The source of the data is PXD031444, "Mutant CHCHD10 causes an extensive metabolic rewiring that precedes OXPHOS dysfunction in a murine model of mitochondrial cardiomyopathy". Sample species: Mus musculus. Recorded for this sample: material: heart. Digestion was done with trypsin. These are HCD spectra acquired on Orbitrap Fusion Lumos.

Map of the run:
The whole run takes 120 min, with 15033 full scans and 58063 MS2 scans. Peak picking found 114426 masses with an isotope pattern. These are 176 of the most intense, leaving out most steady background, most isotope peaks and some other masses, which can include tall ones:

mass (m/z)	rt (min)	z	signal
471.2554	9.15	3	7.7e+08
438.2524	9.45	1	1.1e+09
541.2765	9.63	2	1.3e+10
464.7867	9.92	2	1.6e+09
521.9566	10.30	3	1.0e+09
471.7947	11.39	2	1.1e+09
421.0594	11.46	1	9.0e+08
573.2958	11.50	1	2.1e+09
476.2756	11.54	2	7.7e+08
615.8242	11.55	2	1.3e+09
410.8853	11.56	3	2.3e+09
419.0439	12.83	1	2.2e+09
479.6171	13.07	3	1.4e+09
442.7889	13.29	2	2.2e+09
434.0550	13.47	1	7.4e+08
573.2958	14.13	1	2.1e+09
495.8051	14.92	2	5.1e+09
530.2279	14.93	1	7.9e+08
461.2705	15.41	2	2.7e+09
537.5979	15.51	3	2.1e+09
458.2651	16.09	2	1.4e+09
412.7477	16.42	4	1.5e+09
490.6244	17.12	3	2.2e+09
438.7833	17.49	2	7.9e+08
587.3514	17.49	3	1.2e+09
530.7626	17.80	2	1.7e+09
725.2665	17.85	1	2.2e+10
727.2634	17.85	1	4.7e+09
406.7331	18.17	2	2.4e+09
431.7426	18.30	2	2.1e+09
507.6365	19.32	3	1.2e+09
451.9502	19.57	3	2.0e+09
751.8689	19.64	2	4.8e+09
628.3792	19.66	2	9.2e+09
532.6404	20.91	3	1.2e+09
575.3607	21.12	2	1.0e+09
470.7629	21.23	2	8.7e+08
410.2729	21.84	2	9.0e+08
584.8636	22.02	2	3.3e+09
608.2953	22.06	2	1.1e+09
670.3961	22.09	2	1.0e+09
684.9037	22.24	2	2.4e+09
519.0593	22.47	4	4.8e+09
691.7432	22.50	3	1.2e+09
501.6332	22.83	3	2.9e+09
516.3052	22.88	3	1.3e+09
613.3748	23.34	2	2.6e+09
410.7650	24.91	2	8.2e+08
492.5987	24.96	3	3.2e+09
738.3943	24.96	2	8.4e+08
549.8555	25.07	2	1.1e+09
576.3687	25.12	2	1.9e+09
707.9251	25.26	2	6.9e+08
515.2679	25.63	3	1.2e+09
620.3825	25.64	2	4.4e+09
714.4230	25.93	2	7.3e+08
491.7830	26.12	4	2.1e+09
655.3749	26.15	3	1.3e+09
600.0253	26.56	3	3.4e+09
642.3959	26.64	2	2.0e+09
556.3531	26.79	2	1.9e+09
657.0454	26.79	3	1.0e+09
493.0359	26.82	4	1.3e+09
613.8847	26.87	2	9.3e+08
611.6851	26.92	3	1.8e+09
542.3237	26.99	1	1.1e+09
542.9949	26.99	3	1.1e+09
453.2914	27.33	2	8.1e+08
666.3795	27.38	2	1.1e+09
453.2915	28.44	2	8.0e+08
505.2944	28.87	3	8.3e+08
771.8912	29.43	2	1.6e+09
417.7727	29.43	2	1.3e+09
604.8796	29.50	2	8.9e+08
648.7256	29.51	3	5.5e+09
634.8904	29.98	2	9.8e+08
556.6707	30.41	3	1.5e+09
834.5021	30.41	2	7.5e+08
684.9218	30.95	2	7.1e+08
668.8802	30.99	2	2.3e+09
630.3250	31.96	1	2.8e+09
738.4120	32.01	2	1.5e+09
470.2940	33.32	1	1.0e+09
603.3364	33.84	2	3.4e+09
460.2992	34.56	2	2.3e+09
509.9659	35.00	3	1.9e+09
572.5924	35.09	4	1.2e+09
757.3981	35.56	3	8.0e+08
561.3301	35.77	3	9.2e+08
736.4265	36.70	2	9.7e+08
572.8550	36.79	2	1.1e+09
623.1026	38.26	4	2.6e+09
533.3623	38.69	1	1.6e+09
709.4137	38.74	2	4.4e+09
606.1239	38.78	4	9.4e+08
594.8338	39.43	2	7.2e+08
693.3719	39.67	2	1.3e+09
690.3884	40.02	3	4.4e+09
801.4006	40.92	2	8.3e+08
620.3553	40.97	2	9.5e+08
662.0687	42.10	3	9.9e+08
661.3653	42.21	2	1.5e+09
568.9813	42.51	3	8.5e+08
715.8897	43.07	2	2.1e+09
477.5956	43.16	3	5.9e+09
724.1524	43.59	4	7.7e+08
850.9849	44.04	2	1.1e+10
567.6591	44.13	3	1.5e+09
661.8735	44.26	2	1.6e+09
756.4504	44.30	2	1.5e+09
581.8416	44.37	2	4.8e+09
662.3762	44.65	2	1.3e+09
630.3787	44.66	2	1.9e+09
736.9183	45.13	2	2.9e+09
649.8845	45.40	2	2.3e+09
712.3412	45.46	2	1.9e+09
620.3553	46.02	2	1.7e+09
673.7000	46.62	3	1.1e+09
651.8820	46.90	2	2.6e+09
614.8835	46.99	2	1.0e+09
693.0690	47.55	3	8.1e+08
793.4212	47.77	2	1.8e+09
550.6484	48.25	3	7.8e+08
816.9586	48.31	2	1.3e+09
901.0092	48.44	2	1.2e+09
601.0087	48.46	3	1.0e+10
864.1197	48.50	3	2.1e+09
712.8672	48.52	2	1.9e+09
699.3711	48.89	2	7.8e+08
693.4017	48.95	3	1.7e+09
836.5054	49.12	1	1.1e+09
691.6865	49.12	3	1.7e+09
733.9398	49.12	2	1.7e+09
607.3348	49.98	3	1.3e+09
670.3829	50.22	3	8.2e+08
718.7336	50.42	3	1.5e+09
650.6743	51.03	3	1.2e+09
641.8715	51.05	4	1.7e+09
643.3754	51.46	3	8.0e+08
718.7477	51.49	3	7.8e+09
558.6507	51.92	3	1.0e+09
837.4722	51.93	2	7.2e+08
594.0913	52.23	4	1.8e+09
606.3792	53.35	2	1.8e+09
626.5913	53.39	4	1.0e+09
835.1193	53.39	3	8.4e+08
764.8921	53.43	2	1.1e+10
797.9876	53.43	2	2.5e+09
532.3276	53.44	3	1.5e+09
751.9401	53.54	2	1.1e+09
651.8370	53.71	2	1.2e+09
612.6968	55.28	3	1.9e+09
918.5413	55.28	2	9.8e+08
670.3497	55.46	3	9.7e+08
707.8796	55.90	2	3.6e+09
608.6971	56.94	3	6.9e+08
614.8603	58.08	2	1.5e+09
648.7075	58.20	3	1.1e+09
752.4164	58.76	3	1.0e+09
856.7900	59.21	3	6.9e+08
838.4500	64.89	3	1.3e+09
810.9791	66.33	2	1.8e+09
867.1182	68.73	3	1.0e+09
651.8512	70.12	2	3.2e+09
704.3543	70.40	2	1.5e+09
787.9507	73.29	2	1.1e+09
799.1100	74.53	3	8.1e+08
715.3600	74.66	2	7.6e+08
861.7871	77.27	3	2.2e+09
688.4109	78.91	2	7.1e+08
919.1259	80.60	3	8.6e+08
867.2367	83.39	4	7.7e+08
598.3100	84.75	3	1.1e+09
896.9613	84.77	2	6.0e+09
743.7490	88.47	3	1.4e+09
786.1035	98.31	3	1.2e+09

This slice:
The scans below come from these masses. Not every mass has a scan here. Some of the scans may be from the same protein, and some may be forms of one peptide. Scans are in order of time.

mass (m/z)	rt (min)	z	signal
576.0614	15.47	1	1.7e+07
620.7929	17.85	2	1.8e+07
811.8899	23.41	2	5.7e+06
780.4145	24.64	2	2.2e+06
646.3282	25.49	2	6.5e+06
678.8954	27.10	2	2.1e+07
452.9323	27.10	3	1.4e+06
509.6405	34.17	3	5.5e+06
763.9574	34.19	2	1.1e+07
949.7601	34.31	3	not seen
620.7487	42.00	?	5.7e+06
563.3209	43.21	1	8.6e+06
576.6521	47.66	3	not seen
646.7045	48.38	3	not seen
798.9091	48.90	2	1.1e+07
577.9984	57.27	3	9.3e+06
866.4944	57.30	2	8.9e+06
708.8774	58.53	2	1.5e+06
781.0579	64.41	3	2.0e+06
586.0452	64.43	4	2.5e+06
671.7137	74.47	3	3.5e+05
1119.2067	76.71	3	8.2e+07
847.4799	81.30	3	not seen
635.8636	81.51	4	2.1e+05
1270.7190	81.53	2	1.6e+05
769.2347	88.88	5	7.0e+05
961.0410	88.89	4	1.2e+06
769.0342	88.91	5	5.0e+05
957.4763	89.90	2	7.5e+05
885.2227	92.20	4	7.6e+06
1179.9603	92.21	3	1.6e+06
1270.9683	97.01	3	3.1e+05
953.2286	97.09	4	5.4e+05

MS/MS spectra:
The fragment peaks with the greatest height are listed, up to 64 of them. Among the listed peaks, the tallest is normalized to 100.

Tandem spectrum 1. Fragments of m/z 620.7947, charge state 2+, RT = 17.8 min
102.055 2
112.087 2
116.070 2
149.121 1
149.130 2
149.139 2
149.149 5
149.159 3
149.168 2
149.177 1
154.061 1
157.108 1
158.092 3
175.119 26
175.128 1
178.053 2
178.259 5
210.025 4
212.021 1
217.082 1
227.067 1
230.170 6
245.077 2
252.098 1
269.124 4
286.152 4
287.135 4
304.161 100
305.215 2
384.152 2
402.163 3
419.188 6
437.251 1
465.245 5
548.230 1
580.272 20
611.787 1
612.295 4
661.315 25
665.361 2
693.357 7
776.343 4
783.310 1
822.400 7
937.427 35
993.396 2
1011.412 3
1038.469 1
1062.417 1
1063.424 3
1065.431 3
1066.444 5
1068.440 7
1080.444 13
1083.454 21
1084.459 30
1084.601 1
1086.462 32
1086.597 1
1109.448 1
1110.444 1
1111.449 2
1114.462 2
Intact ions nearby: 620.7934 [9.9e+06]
Best match: (tmtpro)-C(cam)DLEDER
Match confidence: very high, 99%
From: Ras-related protein Rap-1A (Rap1a, P62835) (or a close relative)
Marked peaks: 175.12 is y1, 304.16 is y2, 419.19 is y3, 548.23 is y4, 661.32 is y5, 776.34 is y6, 465.25 is b1, 580.27 is b2, 693.36 is b3, 822.40 is b4, 937.43 is b5, 157.11 is y1-H2O, 158.09 is y1-NH3, 286.15 is y2-H2O, 287.14 is y2-NH3, 402.16 is y3-NH3, 437.25 is a1, 665.36 is a3, 611.79 is precursor-H2O++, 217.08 is ED-CO internal, 227.07 is ED-H2O internal, 245.08 is ED internal, 102.06 is Imm-E, 112.09 is Imm-R-NH3, 305.22 is intact tag

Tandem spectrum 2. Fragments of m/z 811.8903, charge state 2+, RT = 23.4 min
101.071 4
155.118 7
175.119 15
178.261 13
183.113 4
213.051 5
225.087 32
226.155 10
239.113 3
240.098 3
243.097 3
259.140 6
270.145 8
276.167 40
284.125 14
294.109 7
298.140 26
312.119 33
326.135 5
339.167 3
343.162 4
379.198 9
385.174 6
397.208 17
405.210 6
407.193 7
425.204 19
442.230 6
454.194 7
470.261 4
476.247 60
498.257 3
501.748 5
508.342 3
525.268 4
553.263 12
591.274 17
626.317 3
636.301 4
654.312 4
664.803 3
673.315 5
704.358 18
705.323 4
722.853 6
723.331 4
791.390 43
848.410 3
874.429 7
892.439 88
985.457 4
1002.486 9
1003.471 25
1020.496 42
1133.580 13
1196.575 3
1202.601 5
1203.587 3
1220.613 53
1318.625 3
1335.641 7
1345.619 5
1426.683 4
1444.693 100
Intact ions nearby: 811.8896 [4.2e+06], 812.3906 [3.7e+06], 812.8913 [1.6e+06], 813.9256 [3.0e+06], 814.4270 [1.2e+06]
Best match: not identified

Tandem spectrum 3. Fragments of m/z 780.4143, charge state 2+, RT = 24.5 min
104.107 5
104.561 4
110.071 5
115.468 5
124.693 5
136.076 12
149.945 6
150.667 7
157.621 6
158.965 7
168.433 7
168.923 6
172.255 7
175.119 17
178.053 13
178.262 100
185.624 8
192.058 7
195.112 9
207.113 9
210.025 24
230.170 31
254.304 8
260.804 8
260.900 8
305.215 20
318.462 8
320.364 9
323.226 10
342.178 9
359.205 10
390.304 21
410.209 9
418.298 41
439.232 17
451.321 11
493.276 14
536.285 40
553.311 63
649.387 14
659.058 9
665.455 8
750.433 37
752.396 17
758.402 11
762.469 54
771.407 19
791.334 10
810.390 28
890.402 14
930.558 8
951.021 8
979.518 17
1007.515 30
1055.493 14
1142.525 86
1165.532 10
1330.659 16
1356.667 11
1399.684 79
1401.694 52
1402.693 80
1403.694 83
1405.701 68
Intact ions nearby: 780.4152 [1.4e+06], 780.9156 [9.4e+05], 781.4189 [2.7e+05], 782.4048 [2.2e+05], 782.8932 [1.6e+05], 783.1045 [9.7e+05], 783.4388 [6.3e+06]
Best match: (tmtpro)-ISGSTPC(cam)PPPSR
Match confidence: very high, 99%
From: Xin actin-binding repeat-containing protein 1 (Xirp1, O70373)
Marked peaks: 175.12 is y1, 359.21 is y3, 553.31 is y5, 810.39 is y7, 1055.49 is y10, 1142.53 is y11, 418.30 is b1, 649.39 is b4, 750.43 is b5, 1007.52 is b7, 342.18 is y3-NH3, 439.23 is y4-NH3, 536.29 is y5-NH3, 390.30 is a1, 979.52 is a7, 771.41 is precursor-H2O++, 305.22 is intact tag

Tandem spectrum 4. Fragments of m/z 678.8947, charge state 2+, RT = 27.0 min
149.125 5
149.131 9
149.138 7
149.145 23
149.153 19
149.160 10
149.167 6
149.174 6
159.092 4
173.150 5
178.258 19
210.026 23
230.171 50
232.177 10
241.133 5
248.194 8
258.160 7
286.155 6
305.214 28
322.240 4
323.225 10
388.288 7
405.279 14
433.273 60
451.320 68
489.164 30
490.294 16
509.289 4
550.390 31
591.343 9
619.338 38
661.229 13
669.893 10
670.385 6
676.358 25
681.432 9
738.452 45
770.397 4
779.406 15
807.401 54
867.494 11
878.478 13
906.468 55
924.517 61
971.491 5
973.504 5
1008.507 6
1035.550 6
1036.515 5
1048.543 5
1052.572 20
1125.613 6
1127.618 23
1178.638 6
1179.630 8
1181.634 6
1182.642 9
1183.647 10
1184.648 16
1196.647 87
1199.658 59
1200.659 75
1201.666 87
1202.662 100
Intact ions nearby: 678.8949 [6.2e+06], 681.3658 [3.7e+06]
Best match: (tmtpro)-QGEGMVK(tmtpro)
Match confidence: very high, 99%
From: Ferrochelatase, mitochondrial (Fech, P22315)
Marked peaks: 451.32 is y1, 550.39 is y2, 681.43 is y3, 738.45 is y4, 867.49 is y5, 924.52 is y6, 433.27 is b1, 490.29 is b2, 619.34 is b3, 676.36 is b4, 807.40 is b5, 906.47 is b6, 405.28 is a1, 591.34 is a3, 779.41 is a5, 878.48 is a6, 669.89 is precursor-H2O++, 670.39 is precursor-NH3++, 305.21 is intact tag

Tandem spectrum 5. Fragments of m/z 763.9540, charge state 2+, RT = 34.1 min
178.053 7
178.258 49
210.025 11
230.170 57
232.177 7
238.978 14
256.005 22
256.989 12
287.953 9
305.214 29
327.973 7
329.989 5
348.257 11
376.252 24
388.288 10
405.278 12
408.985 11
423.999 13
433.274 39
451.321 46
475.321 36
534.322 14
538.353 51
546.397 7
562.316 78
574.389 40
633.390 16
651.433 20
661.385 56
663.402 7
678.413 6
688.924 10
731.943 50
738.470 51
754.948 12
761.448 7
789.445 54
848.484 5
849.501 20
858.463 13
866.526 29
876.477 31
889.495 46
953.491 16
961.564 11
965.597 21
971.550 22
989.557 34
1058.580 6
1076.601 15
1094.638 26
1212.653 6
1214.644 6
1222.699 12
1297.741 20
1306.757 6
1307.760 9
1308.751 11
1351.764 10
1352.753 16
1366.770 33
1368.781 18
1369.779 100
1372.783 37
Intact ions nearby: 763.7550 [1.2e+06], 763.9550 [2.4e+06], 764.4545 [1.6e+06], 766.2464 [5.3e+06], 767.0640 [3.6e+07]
Best match: (tmtpro)-QEVQSLSK(tmtpro)
Match confidence: very high, 99%
From: Dihydropyrimidinase-related protein 3 (Dpysl3, Q62188)
Marked peaks: 451.32 is y1, 538.35 is y2, 651.43 is y3, 738.47 is y4, 866.53 is y5, 965.60 is y6, 1094.64 is y7, 433.27 is b1, 562.32 is b2, 661.39 is b3, 789.45 is b4, 876.48 is b5, 989.56 is b6, 1076.60 is b7, 849.50 is y5-NH3, 858.46 is b5-H2O, 971.55 is b6-H2O, 1058.58 is b7-H2O, 405.28 is a1, 534.32 is a2, 633.39 is a3, 761.45 is a4, 848.48 is a5, 961.56 is a6, 754.95 is precursor-H2O++, 305.21 is intact tag

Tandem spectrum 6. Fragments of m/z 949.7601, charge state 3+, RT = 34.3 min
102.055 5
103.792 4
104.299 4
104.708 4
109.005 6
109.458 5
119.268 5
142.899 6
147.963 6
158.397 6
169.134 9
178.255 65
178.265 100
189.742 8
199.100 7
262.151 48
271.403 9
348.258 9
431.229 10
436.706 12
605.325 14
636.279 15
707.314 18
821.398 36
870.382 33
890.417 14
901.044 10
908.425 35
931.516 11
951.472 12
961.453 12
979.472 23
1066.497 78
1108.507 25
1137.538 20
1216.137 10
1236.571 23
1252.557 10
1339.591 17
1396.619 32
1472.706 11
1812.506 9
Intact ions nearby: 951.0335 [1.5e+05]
Best match: (tmtpro)-GQN(deam)TDSAEQSQGSDAPVYAMQDSR
Match confidence: moderate, 75%
Not ruled out: (tmtpro)-GQ(deam)NTDSAEQSQGSDAPVYAMQDSR (very low, 20%)
From: Xin actin-binding repeat-containing protein 1 (Xirp1, O70373)
Marked peaks, assuming the first: 262.15 is y2, 636.28 is y5, 707.31 is y6, 870.38 is y7, 1066.50 is y9, 1137.54 is y10, 1252.56 is y11, 1339.59 is y12, 1396.62 is y13, 605.33 is b3, 821.40 is b5, 908.43 is b6, 979.47 is b7, 1108.51 is b8, 1236.57 is b9, 890.42 is b6-H2O, 961.45 is b7-H2O, 951.47 is a7, 431.23 is APVY internal, 102.06 is Imm-E

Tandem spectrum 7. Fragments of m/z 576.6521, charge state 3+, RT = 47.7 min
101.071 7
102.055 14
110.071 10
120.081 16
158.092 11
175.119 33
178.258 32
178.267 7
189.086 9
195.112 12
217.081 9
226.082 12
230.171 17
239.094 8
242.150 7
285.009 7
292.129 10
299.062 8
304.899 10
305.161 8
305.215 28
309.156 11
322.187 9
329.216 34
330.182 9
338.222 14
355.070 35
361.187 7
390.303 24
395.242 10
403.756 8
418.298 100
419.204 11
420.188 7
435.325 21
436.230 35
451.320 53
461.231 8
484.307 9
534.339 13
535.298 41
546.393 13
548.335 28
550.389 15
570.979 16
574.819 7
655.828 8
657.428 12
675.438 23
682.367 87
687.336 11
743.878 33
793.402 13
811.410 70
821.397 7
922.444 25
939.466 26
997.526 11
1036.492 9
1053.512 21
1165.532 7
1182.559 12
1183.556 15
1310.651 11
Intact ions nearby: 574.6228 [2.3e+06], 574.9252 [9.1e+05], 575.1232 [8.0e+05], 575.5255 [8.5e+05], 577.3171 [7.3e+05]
Best match: LK(tmtpro)ENQEFVNFR
Match confidence: very high, 99%
From: Protein NipSnap homolog 2 (Nipsnap2, O55126)
Marked peaks: 175.12 is y1, 322.19 is y2, 436.23 is y3, 535.30 is y4, 682.37 is y5, 811.41 is y6, 939.47 is y7, 1053.51 is y8, 1182.56 is y9, 546.39 is b2, 675.44 is b3, 338.22 is b3++, 395.24 is b4++, 158.09 is y1-NH3, 305.16 is y2-NH3, 419.20 is y3-NH3, 793.40 is y6-H2O, 922.44 is y7-NH3, 461.23 is y7-H2O++, 1036.49 is y8-NH3, 1165.53 is y9-NH3, 657.43 is b3-H2O, 329.22 is b3-H2O++, 570.98 is precursor-NH3+++, 361.19 is FVN internal, 101.07 is Imm-Q, 102.06 is Imm-E, 120.08 is Imm-F, 305.22 is intact tag, 1183.56 is y9 13C

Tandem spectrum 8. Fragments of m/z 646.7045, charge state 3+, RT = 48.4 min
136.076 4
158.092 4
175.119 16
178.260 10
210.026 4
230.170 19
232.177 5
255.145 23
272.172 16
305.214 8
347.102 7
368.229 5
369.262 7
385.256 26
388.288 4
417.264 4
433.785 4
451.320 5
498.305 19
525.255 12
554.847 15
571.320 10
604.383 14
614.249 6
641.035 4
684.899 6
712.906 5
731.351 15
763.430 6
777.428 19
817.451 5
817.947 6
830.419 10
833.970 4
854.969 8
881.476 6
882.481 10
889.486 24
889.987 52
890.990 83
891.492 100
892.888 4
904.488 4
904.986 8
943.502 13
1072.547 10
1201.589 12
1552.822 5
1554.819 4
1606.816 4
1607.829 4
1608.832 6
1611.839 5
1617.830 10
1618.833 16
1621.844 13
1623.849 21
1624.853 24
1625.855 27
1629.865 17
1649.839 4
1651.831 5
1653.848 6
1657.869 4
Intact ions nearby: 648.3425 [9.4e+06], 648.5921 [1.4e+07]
Best match: (tmtpro)-K(tmtpro)EELVC(cam)GELPR
Match confidence: very high, 99%
From: Xin actin-binding repeat-containing protein 1 (Xirp1, O70373)
Marked peaks: 175.12 is y1, 272.17 is y2, 385.26 is y3, 571.32 is y5, 731.35 is y6, 830.42 is y7, 943.50 is y8, 1072.55 is y9, 1201.59 is y10, 369.26 is b1++, 433.79 is b2++, 498.31 is b3++, 554.85 is b4++, 604.38 is b5++, 712.91 is b7++, 777.43 is b8++, 833.97 is b9++, 158.09 is y1-NH3, 255.15 is y2-NH3, 368.23 is y3-NH3, 641.04 is precursor-NH3+++, 347.10 is C(cam)GE internal, 305.21 is intact tag

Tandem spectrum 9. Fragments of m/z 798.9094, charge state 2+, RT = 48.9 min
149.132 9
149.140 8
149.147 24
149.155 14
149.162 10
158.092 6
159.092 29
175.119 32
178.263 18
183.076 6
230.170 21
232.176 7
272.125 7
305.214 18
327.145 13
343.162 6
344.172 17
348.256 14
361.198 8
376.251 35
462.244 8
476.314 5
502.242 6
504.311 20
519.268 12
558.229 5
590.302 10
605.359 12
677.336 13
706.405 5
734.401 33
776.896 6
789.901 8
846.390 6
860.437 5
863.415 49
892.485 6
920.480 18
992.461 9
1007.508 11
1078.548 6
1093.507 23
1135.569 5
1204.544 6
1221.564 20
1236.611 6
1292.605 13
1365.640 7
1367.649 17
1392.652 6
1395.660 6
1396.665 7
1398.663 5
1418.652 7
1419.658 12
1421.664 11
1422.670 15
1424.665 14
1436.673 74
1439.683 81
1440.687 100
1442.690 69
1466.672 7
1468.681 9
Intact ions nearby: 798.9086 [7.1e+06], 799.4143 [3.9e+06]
Best match: (tmtpro)-AQTEWSAGTWR
Match confidence: very high, 99%
From: Secretory carrier-associated membrane protein 4 (Scamp4, Q9JKV5)
Marked peaks: 175.12 is y1, 361.20 is y2, 462.24 is y3, 519.27 is y4, 590.30 is y5, 677.34 is y6, 863.42 is y7, 992.46 is y8, 1093.51 is y9, 1221.56 is y10, 376.25 is b1, 504.31 is b2, 605.36 is b3, 734.40 is b4, 920.48 is b5, 1007.51 is b6, 1078.55 is b7, 1135.57 is b8, 1236.61 is b9, 158.09 is y1-NH3, 344.17 is y2-NH3, 502.24 is y4-NH3, 846.39 is y7-NH3, 1204.54 is y10-NH3, 348.26 is a1, 476.31 is a2, 706.41 is a4, 892.49 is a5, 789.90 is precursor-H2O++, 159.09 is Imm-W, 305.21 is intact tag

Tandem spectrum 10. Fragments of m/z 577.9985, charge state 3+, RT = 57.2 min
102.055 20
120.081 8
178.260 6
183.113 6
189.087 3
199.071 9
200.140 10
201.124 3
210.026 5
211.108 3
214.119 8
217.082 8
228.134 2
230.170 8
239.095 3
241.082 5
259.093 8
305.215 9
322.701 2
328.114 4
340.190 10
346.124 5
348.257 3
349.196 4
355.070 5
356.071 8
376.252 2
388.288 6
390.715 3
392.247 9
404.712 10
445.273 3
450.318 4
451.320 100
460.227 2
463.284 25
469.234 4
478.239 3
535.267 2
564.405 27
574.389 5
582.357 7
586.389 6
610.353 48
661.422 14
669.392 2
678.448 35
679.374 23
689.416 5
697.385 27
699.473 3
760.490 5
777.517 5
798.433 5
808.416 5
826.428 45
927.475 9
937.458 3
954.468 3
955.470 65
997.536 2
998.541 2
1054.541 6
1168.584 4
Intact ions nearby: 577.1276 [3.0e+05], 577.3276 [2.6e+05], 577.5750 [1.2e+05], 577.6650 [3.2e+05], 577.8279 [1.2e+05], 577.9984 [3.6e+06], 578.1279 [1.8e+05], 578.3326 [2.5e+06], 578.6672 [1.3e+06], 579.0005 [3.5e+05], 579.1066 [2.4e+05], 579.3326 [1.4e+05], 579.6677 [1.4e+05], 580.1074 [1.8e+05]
Best match: (tmtpro)-SAFSEEVNIK(tmtpro)
Match confidence: very high, 99%
From: Flotillin-2 (Flot2, Q60634)
Marked peaks: 451.32 is y1, 564.41 is y2, 678.45 is y3, 777.52 is y4, 392.25 is b1, 463.28 is b2, 610.35 is b3, 697.39 is b4, 826.43 is b5, 955.47 is b6, 1054.54 is b7, 1168.58 is b8, 661.42 is y3-NH3, 760.49 is y4-NH3, 445.27 is b2-H2O, 679.37 is b4-H2O, 808.42 is b5-H2O, 937.46 is b6-H2O, 582.36 is a3, 669.39 is a4, 798.43 is a5, 927.48 is a6, 189.09 is SE-CO internal, 199.07 is SE-H2O internal, 200.14 is NI-CO internal, 214.12 is VN internal, 217.08 is SE internal, 228.13 is NI internal, 241.08 is EE-H2O internal, 259.09 is EE internal, 328.11 is SEE-H2O internal, 346.12 is SEE internal, 102.06 is Imm-E, 120.08 is Imm-F, 305.22 is intact tag

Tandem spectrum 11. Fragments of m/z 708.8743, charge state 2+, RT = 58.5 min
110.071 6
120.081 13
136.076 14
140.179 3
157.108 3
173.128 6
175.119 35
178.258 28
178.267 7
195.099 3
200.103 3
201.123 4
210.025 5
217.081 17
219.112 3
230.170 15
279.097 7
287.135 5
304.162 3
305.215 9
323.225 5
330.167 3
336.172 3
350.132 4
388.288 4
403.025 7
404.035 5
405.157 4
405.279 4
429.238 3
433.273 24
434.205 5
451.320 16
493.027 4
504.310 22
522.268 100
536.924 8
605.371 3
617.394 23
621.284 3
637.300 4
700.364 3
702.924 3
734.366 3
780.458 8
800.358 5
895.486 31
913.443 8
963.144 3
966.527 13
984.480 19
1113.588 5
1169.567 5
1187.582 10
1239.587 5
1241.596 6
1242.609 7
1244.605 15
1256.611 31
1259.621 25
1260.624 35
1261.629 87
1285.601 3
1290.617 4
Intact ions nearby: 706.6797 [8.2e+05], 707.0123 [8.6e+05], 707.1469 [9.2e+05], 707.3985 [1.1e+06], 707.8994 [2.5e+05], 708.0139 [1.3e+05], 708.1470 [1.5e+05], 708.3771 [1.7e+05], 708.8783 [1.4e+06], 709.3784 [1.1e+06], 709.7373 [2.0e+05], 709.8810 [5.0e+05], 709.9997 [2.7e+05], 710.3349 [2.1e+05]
Best match: (tmtpro)-QAIYDAFER
Match confidence: very high, 99%
From: Protein ABHD18 (Abhd18, Q8C1A9)
Marked peaks: 175.12 is y1, 304.16 is y2, 522.27 is y4, 637.30 is y5, 800.36 is y6, 913.44 is y7, 984.48 is y8, 433.27 is b1, 504.31 is b2, 617.39 is b3, 780.46 is b4, 895.49 is b5, 966.53 is b6, 1113.59 is b7, 157.11 is y1-H2O, 287.14 is y2-NH3, 434.21 is y3-NH3, 405.28 is a1, 700.36 is precursor-NH3++, 219.11 is AF internal, 279.10 is YD internal, 350.13 is YDA internal, 120.08 is Imm-F, 136.08 is Imm-Y, 305.22 is intact tag

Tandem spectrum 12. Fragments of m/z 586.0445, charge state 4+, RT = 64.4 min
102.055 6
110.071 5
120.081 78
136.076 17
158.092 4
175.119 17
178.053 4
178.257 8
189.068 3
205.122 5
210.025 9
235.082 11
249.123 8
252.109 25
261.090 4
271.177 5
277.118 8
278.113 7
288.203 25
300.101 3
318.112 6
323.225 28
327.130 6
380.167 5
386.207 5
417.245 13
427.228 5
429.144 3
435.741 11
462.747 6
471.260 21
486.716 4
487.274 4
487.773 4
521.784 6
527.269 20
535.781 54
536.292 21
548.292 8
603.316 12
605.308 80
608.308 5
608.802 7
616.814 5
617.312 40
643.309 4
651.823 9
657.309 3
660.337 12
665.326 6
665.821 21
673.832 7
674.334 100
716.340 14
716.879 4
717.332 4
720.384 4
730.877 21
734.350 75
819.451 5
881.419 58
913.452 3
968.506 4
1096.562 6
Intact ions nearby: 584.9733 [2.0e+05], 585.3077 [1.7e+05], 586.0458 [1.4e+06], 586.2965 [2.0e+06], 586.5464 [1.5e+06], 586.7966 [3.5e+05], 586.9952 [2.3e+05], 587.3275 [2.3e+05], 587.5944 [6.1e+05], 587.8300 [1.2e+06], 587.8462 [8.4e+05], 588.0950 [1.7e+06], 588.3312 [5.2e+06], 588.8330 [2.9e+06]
Best match: (tmtpro)-NHQSVAEYNIFEGMELR
Match confidence: very high, 99%
From: Dihydropyrimidinase-related protein 3 (Dpysl3, Q62188)
Marked peaks: 175.12 is y1, 288.20 is y2, 417.25 is y3, 605.31 is y5, 734.35 is y6, 881.42 is y7, 386.21 is b4++, 435.74 is b5++, 471.26 is b6++, 535.78 is b7++, 617.31 is b8++, 674.33 is b9++, 730.88 is b10++, 158.09 is y1-NH3, 271.18 is y2-NH3, 716.34 is y6-H2O, 427.23 is b5-NH3++, 462.75 is b6-NH3++, 527.27 is b7-NH3++, 608.31 is b8-H2O++, 608.80 is b8-NH3++, 665.33 is b9-H2O++, 665.82 is b9-NH3++, 189.07 is GM internal, 249.12 is FE-CO internal, 261.09 is ME internal, 277.12 is FE internal, 278.11 is YN internal, 300.10 is EGM-H2O internal, 318.11 is EGM internal, 102.06 is Imm-E, 110.07 is Imm-H, 120.08 is Imm-F, 136.08 is Imm-Y

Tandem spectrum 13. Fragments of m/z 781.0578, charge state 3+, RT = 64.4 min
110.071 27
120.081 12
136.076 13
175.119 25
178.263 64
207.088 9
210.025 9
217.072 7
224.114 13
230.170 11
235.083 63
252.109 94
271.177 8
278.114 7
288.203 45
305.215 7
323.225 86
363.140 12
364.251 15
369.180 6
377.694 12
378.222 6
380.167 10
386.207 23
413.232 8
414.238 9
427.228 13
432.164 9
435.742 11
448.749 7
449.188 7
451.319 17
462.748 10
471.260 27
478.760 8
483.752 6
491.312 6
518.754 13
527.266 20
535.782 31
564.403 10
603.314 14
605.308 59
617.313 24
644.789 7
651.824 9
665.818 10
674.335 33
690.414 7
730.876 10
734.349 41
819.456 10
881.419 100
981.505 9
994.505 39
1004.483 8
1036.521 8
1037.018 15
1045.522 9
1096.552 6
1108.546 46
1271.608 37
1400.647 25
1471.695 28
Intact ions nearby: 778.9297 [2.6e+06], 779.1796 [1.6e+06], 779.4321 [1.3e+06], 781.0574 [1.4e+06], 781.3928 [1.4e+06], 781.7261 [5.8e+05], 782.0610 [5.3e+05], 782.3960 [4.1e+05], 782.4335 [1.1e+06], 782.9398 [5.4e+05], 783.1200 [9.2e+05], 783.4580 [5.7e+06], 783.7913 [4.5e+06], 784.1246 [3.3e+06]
The same neutral mass as scan 12, in a different charge state and at about the same time. Shared peaks include that scan's b8++, b9++, b10++, y1, y2, y5, y6 and y7.
Best match: (tmtpro)-NHQSVAEYNIFEGMELR
Match confidence: very high, 99%
From: Dihydropyrimidinase-related protein 3 (Dpysl3, Q62188)
Marked peaks: 175.12 is y1, 288.20 is y2, 605.31 is y5, 734.35 is y6, 881.42 is y7, 994.51 is y8, 1108.55 is y9, 1271.61 is y10, 1400.65 is y11, 1471.70 is y12, 386.21 is b4++, 435.74 is b5++, 471.26 is b6++, 535.78 is b7++, 617.31 is b8++, 674.34 is b9++, 730.88 is b10++, 271.18 is y2-NH3, 377.69 is b4-NH3++, 427.23 is b5-NH3++, 462.75 is b6-NH3++, 527.27 is b7-NH3++, 665.82 is b9-NH3++, 278.11 is YN internal, 110.07 is Imm-H, 120.08 is Imm-F, 136.08 is Imm-Y, 305.22 is intact tag

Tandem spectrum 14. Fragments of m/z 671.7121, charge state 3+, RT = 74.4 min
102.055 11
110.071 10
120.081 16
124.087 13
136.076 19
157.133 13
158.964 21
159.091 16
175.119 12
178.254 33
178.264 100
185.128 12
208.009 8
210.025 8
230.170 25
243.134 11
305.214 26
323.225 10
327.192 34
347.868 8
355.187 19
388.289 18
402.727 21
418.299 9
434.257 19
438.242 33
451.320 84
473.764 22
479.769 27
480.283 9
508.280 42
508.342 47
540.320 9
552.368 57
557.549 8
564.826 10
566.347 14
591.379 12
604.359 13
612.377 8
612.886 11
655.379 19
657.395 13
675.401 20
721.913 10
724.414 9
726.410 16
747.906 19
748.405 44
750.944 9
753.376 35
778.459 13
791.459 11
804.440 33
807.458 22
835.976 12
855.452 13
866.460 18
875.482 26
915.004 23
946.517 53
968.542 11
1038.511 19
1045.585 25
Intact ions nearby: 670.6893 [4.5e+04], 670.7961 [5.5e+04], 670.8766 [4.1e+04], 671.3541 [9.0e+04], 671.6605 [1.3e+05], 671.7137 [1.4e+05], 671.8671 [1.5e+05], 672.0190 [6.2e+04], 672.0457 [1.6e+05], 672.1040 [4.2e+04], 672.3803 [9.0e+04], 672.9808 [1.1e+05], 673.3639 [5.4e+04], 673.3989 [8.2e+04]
Best match: (tmtpro)-IGEAEAAVIEAM(ox)GK(tmtpro)
Match confidence: very high, 99%
From: Flotillin-2 (Flot2, Q60634)
Marked peaks: 451.32 is y1, 508.34 is y2, 655.38 is y3, 726.41 is y4, 855.45 is y5, 968.54 is y6, 418.30 is b1, 604.36 is b3, 675.40 is b4, 804.44 is b5, 875.48 is b6, 946.52 is b7, 1045.59 is b8, 591.38 is y3-CH4SO, 791.46 is y5-CH4SO, 657.40 is b4-H2O, 102.06 is Imm-E, 305.21 is intact tag

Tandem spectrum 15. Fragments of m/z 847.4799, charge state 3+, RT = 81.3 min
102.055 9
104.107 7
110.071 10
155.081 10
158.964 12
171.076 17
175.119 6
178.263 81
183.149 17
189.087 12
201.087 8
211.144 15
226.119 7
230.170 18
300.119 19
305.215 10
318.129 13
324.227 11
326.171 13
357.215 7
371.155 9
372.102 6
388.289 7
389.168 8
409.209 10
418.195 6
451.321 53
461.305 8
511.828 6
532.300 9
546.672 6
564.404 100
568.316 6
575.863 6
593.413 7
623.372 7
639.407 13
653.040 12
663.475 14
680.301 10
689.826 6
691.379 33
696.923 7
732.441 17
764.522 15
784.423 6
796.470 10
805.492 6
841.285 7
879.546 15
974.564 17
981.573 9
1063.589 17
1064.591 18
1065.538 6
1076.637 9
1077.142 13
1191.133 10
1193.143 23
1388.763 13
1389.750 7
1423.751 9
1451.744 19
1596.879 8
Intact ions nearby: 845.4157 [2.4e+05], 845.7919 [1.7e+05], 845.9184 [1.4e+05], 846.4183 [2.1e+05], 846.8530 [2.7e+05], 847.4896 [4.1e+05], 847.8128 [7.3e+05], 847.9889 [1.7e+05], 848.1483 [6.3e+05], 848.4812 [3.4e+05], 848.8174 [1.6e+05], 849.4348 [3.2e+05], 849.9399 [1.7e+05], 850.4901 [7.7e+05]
Best match: STEAPLIIRPDSGNPLDTVLK(tmtpro)
Match confidence: very high, 99%
From: Nicotinamide phosphoribosyltransferase (Nampt, Q99KQ4)
Marked peaks: 451.32 is y1, 564.40 is y2, 663.48 is y3, 764.52 is y4, 879.55 is y5, 1076.64 is y17++, 189.09 is b2, 318.13 is b3, 389.17 is b4, 981.57 is b9, 1451.74 is b14, 171.08 is b2-H2O, 300.12 is b3-H2O, 371.16 is b4-H2O, 1423.75 is a14, 324.23 is PLI internal, 326.17 is PLD internal, 593.41 is PLIIR internal, 102.06 is Imm-E, 305.22 is intact tag, 1077.14 is y17++ 13C

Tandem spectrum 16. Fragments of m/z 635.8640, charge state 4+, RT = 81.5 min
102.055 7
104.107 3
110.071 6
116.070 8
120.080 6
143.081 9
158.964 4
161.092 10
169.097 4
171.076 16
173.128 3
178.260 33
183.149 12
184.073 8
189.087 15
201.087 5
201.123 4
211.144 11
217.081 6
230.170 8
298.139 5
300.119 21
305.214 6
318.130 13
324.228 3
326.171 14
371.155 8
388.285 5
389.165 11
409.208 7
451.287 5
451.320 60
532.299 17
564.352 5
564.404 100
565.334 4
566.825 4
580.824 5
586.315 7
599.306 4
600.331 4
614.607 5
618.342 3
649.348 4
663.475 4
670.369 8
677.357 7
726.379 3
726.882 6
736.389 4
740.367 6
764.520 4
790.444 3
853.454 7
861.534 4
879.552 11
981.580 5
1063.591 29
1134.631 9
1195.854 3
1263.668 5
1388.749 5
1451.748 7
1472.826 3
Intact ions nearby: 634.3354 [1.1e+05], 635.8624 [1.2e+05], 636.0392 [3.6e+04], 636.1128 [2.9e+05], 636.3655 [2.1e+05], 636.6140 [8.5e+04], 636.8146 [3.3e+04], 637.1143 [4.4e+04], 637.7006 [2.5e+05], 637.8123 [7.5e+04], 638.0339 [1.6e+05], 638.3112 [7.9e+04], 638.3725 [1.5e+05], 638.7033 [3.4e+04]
The same neutral mass as scan 15, at another charge and at about the same time. The peaks in common include scan 15's b4, b9, b14, y1, y2, y3, y4 and y5.
Best match: STEAPLIIRPDSGNPLDTVLK(tmtpro)
Match confidence: very high, 99%
From: Nicotinamide phosphoribosyltransferase (Nampt, Q99KQ4)
Marked peaks: 451.32 is y1, 564.40 is y2, 663.48 is y3, 764.52 is y4, 879.55 is y5, 189.09 is b2, 318.13 is b3, 389.17 is b4, 599.31 is b6, 981.58 is b9, 1451.75 is b14, 726.38 is b14++, 861.53 is y5-H2O, 171.08 is b2-H2O, 300.12 is b3-H2O, 371.16 is b4-H2O, 1263.67 is b12-NH3, 161.09 is a2, 169.10 is AP internal, 173.13 is TV-CO internal, 183.15 is PL-CO internal, 201.09 is EA internal, 201.12 is TV internal, 211.14 is PL internal, 217.08 is DT internal, 298.14 is EAP internal, 324.23 is PLI internal, 326.17 is PLD internal, 102.06 is Imm-E, 305.21 is intact tag, 726.88 is b14++ 13C

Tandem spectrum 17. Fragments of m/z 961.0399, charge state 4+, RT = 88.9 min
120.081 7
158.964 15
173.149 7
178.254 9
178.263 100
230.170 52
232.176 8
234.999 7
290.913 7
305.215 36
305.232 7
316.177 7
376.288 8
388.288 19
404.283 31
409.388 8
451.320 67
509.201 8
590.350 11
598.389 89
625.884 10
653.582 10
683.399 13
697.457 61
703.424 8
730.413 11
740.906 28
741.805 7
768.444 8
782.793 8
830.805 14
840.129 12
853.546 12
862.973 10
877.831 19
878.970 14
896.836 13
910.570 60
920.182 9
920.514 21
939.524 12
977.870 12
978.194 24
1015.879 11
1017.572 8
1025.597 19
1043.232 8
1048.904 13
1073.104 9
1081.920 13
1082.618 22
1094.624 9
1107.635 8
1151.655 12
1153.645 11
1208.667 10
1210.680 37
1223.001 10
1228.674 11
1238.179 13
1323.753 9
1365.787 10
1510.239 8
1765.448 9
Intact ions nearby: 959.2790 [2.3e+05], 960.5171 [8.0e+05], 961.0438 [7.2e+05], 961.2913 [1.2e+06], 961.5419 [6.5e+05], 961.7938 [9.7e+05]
Best match: (tmtpro)-VGELK(tmtpro)DDDFEK(tmtpro)ISELGAGN(deam)GGVVFK(tmtpro)
Match confidence: very high, 99%
From: Dual specificity mitogen-activated protein kinase kinase 1 (Map2k1, P31938)
Marked peaks: 451.32 is y1, 598.39 is y2, 697.46 is y3, 853.55 is y5, 910.57 is y6, 1025.60 is y7, 1082.62 is y8, 1153.65 is y9, 1210.68 is y10, 1323.75 is y11, 1107.64 is y16++, 404.28 is b1, 590.35 is b3, 703.42 is b4, 625.88 is b6++, 1365.79 is b7, 683.40 is b7++, 740.91 is b8++, 878.97 is b10++, 730.41 is b11+++, 1151.66 is b12++, 840.13 is b14+++, 877.83 is b15+++, 896.84 is b16+++, 920.51 is b17+++, 939.52 is b18+++, 977.87 is b19+++, 1015.88 is b21+++, 1048.90 is b22+++, 1081.92 is b23+++, 376.29 is a1, 120.08 is Imm-F, 305.22 is intact tag

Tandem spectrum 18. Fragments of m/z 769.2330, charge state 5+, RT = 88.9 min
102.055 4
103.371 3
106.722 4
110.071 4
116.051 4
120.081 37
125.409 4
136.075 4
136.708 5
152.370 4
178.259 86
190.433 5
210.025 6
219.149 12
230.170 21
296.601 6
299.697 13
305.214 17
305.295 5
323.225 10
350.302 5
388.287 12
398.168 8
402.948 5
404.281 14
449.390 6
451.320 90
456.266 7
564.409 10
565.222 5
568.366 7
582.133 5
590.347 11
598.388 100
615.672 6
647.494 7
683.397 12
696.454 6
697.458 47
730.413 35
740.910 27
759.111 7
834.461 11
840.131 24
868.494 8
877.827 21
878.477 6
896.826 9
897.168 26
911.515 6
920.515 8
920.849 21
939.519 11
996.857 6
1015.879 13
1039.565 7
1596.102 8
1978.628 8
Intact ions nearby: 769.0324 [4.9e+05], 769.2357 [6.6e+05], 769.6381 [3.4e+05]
Best match: (tmtpro)-VGELK(tmtpro)DDDFEK(tmtpro)ISELGAGN(deam)GGVVFK(tmtpro) via the M+1 peak
Match confidence: high, 85%
From: Dual specificity mitogen-activated protein kinase kinase 1 (Map2k1, P31938)
Marked peaks: 451.32 is y1, 598.39 is y2, 299.70 is y2++, 697.46 is y3, 404.28 is b1, 590.35 is b3, 568.37 is b5++, 683.40 is b7++, 740.91 is b8++, 730.41 is b11+++, 840.13 is b14+++, 877.83 is b15+++, 896.83 is b16+++, 920.52 is b17+++, 939.52 is b18+++, 1015.88 is b21+++, 102.06 is Imm-E, 120.08 is Imm-F, 305.21 is intact tag, 897.17 is b16+++ 13C, 920.85 is b17+++ 13C

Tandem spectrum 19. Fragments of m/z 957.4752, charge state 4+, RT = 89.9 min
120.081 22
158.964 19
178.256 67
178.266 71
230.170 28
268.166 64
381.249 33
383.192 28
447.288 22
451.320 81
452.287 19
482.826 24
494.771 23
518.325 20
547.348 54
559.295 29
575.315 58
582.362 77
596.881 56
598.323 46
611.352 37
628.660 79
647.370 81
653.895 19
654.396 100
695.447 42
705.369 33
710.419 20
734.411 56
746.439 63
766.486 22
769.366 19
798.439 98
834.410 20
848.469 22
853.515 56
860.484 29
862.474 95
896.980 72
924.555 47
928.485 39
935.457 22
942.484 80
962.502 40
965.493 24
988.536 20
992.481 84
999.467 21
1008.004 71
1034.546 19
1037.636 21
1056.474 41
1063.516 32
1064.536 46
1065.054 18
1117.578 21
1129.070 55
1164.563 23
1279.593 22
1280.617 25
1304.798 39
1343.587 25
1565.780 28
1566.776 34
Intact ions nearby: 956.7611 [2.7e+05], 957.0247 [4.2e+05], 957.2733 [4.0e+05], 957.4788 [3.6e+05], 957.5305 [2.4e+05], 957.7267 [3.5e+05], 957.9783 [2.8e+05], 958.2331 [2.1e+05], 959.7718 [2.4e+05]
Best match: (tmtpro)-K(tmtpro)QVEVDC(cam)QQC(cam)MLEILDTAGTEQFTAM(ox)R via the M+1 peak
Match confidence: very high, 99%
From: Ras-related protein Rap-1A (Rap1a, P62835)
Marked peaks: 769.37 is y6, 1056.47 is y9, 1343.59 is y12, 482.83 is b3++, 547.35 is b4++, 596.88 is b5++, 654.40 is b6++, 734.41 is b7++, 798.44 is b8++, 862.47 is b9++, 942.48 is b10++, 1008.00 is b11++, 1129.07 is b13++, 705.37 is y6-CH4SO, 834.41 is y7-CH4SO, 935.46 is y8-CH4SO, 992.48 is y9-CH4SO, 1063.52 is y10-CH4SO, 1164.56 is y11-CH4SO, 1279.59 is y12-CH4SO, 120.08 is Imm-F

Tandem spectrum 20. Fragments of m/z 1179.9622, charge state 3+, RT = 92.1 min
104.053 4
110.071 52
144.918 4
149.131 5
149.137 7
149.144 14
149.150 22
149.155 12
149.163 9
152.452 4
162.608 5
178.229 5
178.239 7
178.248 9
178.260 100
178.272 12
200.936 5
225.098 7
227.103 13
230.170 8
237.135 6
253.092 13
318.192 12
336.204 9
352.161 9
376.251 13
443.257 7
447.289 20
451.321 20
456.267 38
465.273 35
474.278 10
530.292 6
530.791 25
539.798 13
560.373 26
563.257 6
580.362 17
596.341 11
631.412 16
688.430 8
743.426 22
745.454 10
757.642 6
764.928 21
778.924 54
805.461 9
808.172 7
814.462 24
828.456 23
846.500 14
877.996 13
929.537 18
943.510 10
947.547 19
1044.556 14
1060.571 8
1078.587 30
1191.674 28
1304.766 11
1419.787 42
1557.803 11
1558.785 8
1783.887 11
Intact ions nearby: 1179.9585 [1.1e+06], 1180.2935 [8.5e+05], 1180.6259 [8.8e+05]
Best match: (tmtpro)-AALAGGTTMIIDHVVPEPESSLTEAYEK(tmtpro)
Match confidence: very high, 99%
From: Dihydropyrimidinase-related protein 3 (Dpysl3, Q62188)
Marked peaks: 451.32 is y1, 580.36 is y2, 743.43 is y3, 814.46 is y4, 943.51 is y5, 1044.56 is y6, 1557.80 is y11, 1783.89 is y13, 376.25 is b1, 447.29 is b2, 560.37 is b3, 631.41 is b4, 688.43 is b5, 745.45 is b6, 846.50 is b7, 947.55 is b8, 1078.59 is b9, 1191.67 is b10, 1304.77 is b11, 1419.79 is b12, 778.92 is b13++, 828.46 is b14++, 878.00 is b15++, 929.54 is b8-H2O, 1060.57 is b9-H2O, 225.10 is DH-CO internal, 227.10 is PE internal, 237.14 is HV internal, 253.09 is DH internal, 336.20 is HVV internal, 352.16 is DHV internal, 104.05 is Imm-M, 110.07 is Imm-H

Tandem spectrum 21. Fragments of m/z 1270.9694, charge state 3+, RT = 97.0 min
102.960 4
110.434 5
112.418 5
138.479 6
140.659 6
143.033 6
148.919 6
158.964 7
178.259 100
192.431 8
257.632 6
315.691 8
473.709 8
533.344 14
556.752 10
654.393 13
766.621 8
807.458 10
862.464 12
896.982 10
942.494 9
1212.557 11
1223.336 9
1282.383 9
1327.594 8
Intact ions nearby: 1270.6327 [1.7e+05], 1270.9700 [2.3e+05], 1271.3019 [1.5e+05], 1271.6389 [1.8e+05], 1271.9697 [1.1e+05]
Best match: (tmtpro)-K(tmtpro)QVEVDC(cam)QQC(cam)MLEILDTAGTEQFTAMR via the M+1 peak
Match confidence: low, 60%
From: Ras-related protein Rap-1A (Rap1a, P62835), if the peptide is right
Marked peaks: 1212.56 is y11, 1327.59 is y12, 654.39 is b6++, 862.46 is b9++

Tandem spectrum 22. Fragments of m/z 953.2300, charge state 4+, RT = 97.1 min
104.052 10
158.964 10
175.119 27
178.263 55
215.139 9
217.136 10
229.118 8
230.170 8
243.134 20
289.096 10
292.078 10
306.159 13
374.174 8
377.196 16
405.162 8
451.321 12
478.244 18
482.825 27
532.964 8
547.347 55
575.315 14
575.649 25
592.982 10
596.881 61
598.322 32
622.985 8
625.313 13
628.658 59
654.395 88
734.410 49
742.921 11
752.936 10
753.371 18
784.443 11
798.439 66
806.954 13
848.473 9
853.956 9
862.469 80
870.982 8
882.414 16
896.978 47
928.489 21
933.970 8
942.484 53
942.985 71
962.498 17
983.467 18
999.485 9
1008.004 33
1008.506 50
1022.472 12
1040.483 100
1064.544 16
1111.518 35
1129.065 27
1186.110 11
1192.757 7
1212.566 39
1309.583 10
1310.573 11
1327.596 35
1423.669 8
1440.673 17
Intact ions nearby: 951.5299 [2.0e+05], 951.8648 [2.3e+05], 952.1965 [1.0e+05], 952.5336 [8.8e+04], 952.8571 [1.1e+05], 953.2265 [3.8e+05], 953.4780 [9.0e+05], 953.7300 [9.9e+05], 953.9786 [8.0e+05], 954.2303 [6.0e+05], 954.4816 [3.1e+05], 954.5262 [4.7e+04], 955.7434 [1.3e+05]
Best match: (tmtpro)-K(tmtpro)QVEVDC(cam)QQC(cam)MLEILDTAGTEQFTAMR
Match confidence: very high, 99%
From: Ras-related protein Rap-1A (Rap1a, P62835)
Marked peaks: 175.12 is y1, 306.16 is y2, 377.20 is y3, 478.24 is y4, 625.31 is y5, 753.37 is y6, 882.41 is y7, 983.47 is y8, 1040.48 is y9, 1111.52 is y10, 1212.57 is y11, 1327.60 is y12, 1440.67 is y13, 1309.58 is y22++, 482.83 is b3++, 547.35 is b4++, 1192.76 is b5, 596.88 is b5++, 654.40 is b6++, 734.41 is b7++, 798.44 is b8++, 862.47 is b9++, 942.48 is b10++, 1008.00 is b11++, 1064.54 is b12++, 1129.07 is b13++, 1022.47 is y9-H2O, 1310.57 is y12-NH3, 853.96 is b9-NH3++, 933.97 is b10-NH3++, 999.49 is b11-NH3++, 215.14 is LE-CO internal, 229.12 is VE internal, 243.13 is LE internal, 289.10 is C(cam)Q internal, 292.08 is C(cam)M internal, 374.17 is MLE internal, 405.16 is C(cam)ML internal, 104.05 is Imm-M, 942.99 is b10++ 13C, 1008.51 is b11++ 13C

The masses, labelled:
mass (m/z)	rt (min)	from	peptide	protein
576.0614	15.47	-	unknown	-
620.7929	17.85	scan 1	(tmtpro)-C(cam)DLEDER	Rap1a (or a close relative)
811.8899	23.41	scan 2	unknown	-
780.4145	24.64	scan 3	(tmtpro)-ISGSTPC(cam)PPPSR	Xirp1
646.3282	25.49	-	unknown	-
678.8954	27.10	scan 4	(tmtpro)-QGEGMVK(tmtpro)	Fech
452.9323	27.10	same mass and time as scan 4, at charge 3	(tmtpro)-QGEGMVK(tmtpro)	Fech
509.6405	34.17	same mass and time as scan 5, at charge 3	(tmtpro)-QEVQSLSK(tmtpro)	Dpysl3
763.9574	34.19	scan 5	(tmtpro)-QEVQSLSK(tmtpro)	Dpysl3
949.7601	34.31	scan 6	(tmtpro)-GQN(deam)TDSAEQSQGSDAPVYAMQDSR (site uncertain)	Xirp1
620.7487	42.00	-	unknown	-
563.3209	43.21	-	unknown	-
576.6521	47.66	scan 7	LK(tmtpro)ENQEFVNFR	Nipsnap2
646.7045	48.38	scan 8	(tmtpro)-K(tmtpro)EELVC(cam)GELPR	Xirp1
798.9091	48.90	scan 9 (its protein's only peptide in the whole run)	(tmtpro)-AQTEWSAGTWR	Scamp4 (rests on one peptide)
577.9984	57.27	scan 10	(tmtpro)-SAFSEEVNIK(tmtpro)	Flot2
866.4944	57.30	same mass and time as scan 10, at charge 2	(tmtpro)-SAFSEEVNIK(tmtpro)	Flot2
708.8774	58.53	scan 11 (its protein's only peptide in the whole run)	(tmtpro)-QAIYDAFER	Abhd18 (rests on one peptide)
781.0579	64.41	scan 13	(tmtpro)-NHQSVAEYNIFEGMELR	Dpysl3
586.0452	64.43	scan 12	(tmtpro)-NHQSVAEYNIFEGMELR	Dpysl3
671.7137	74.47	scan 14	(tmtpro)-IGEAEAAVIEAM(ox)GK(tmtpro)	Flot2
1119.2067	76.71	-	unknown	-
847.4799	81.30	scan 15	STEAPLIIRPDSGNPLDTVLK(tmtpro)	Nampt
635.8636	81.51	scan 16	STEAPLIIRPDSGNPLDTVLK(tmtpro)	Nampt
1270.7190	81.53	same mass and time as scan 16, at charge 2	STEAPLIIRPDSGNPLDTVLK(tmtpro)	Nampt
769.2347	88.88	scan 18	(tmtpro)-VGELK(tmtpro)DDDFEK(tmtpro)ISELGAGN(deam)GGVVFK(tmtpro) via the M+1 peak	Map2k1
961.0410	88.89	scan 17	(tmtpro)-VGELK(tmtpro)DDDFEK(tmtpro)ISELGAGN(deam)GGVVFK(tmtpro)	Map2k1
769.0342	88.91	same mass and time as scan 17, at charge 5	(tmtpro)-VGELK(tmtpro)DDDFEK(tmtpro)ISELGAGN(deam)GGVVFK(tmtpro)	Map2k1
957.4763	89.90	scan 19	(tmtpro)-K(tmtpro)QVEVDC(cam)QQC(cam)MLEILDTAGTEQFTAM(ox)R via the M+1 peak	Rap1a
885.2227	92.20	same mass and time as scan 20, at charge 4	(tmtpro)-AALAGGTTMIIDHVVPEPESSLTEAYEK(tmtpro)	Dpysl3
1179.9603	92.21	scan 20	(tmtpro)-AALAGGTTMIIDHVVPEPESSLTEAYEK(tmtpro)	Dpysl3
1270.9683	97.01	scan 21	(tmtpro)-K(tmtpro)QVEVDC(cam)QQC(cam)MLEILDTAGTEQFTAMR via the M+1 peak (uncertain)	Rap1a, if the peptide is right
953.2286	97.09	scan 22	(tmtpro)-K(tmtpro)QVEVDC(cam)QQC(cam)MLEILDTAGTEQFTAMR	Rap1a

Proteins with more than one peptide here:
- Scans 1, 19 and 22: 2 peptides of Ras-related protein Rap-1A (Rap1a, P62835). These scans cover residues 42-68 and 118-124 of its 184 residues. 1 of the peptides could also come from a close relative. Scan 21 may belong here too.
- Scans 3, 6 and 8: 3 peptides of Xin actin-binding repeat-containing protein 1 (Xirp1, O70373). These scans cover residues 471-494, 823-833 and 991-1002 of its 1129 residues.
- Scans 5, 12, 13 and 20: 3 peptides of Dihydropyrimidinase-related protein 3 (Dpysl3, Q62188). These scans cover residues 95-122, 150-157 and 424-440 of its 570 residues.
- Scans 10 and 14: 2 peptides of Flotillin-2 (Flot2, Q60634). These scans cover residues 224-233 and 322-335 of its 428 residues.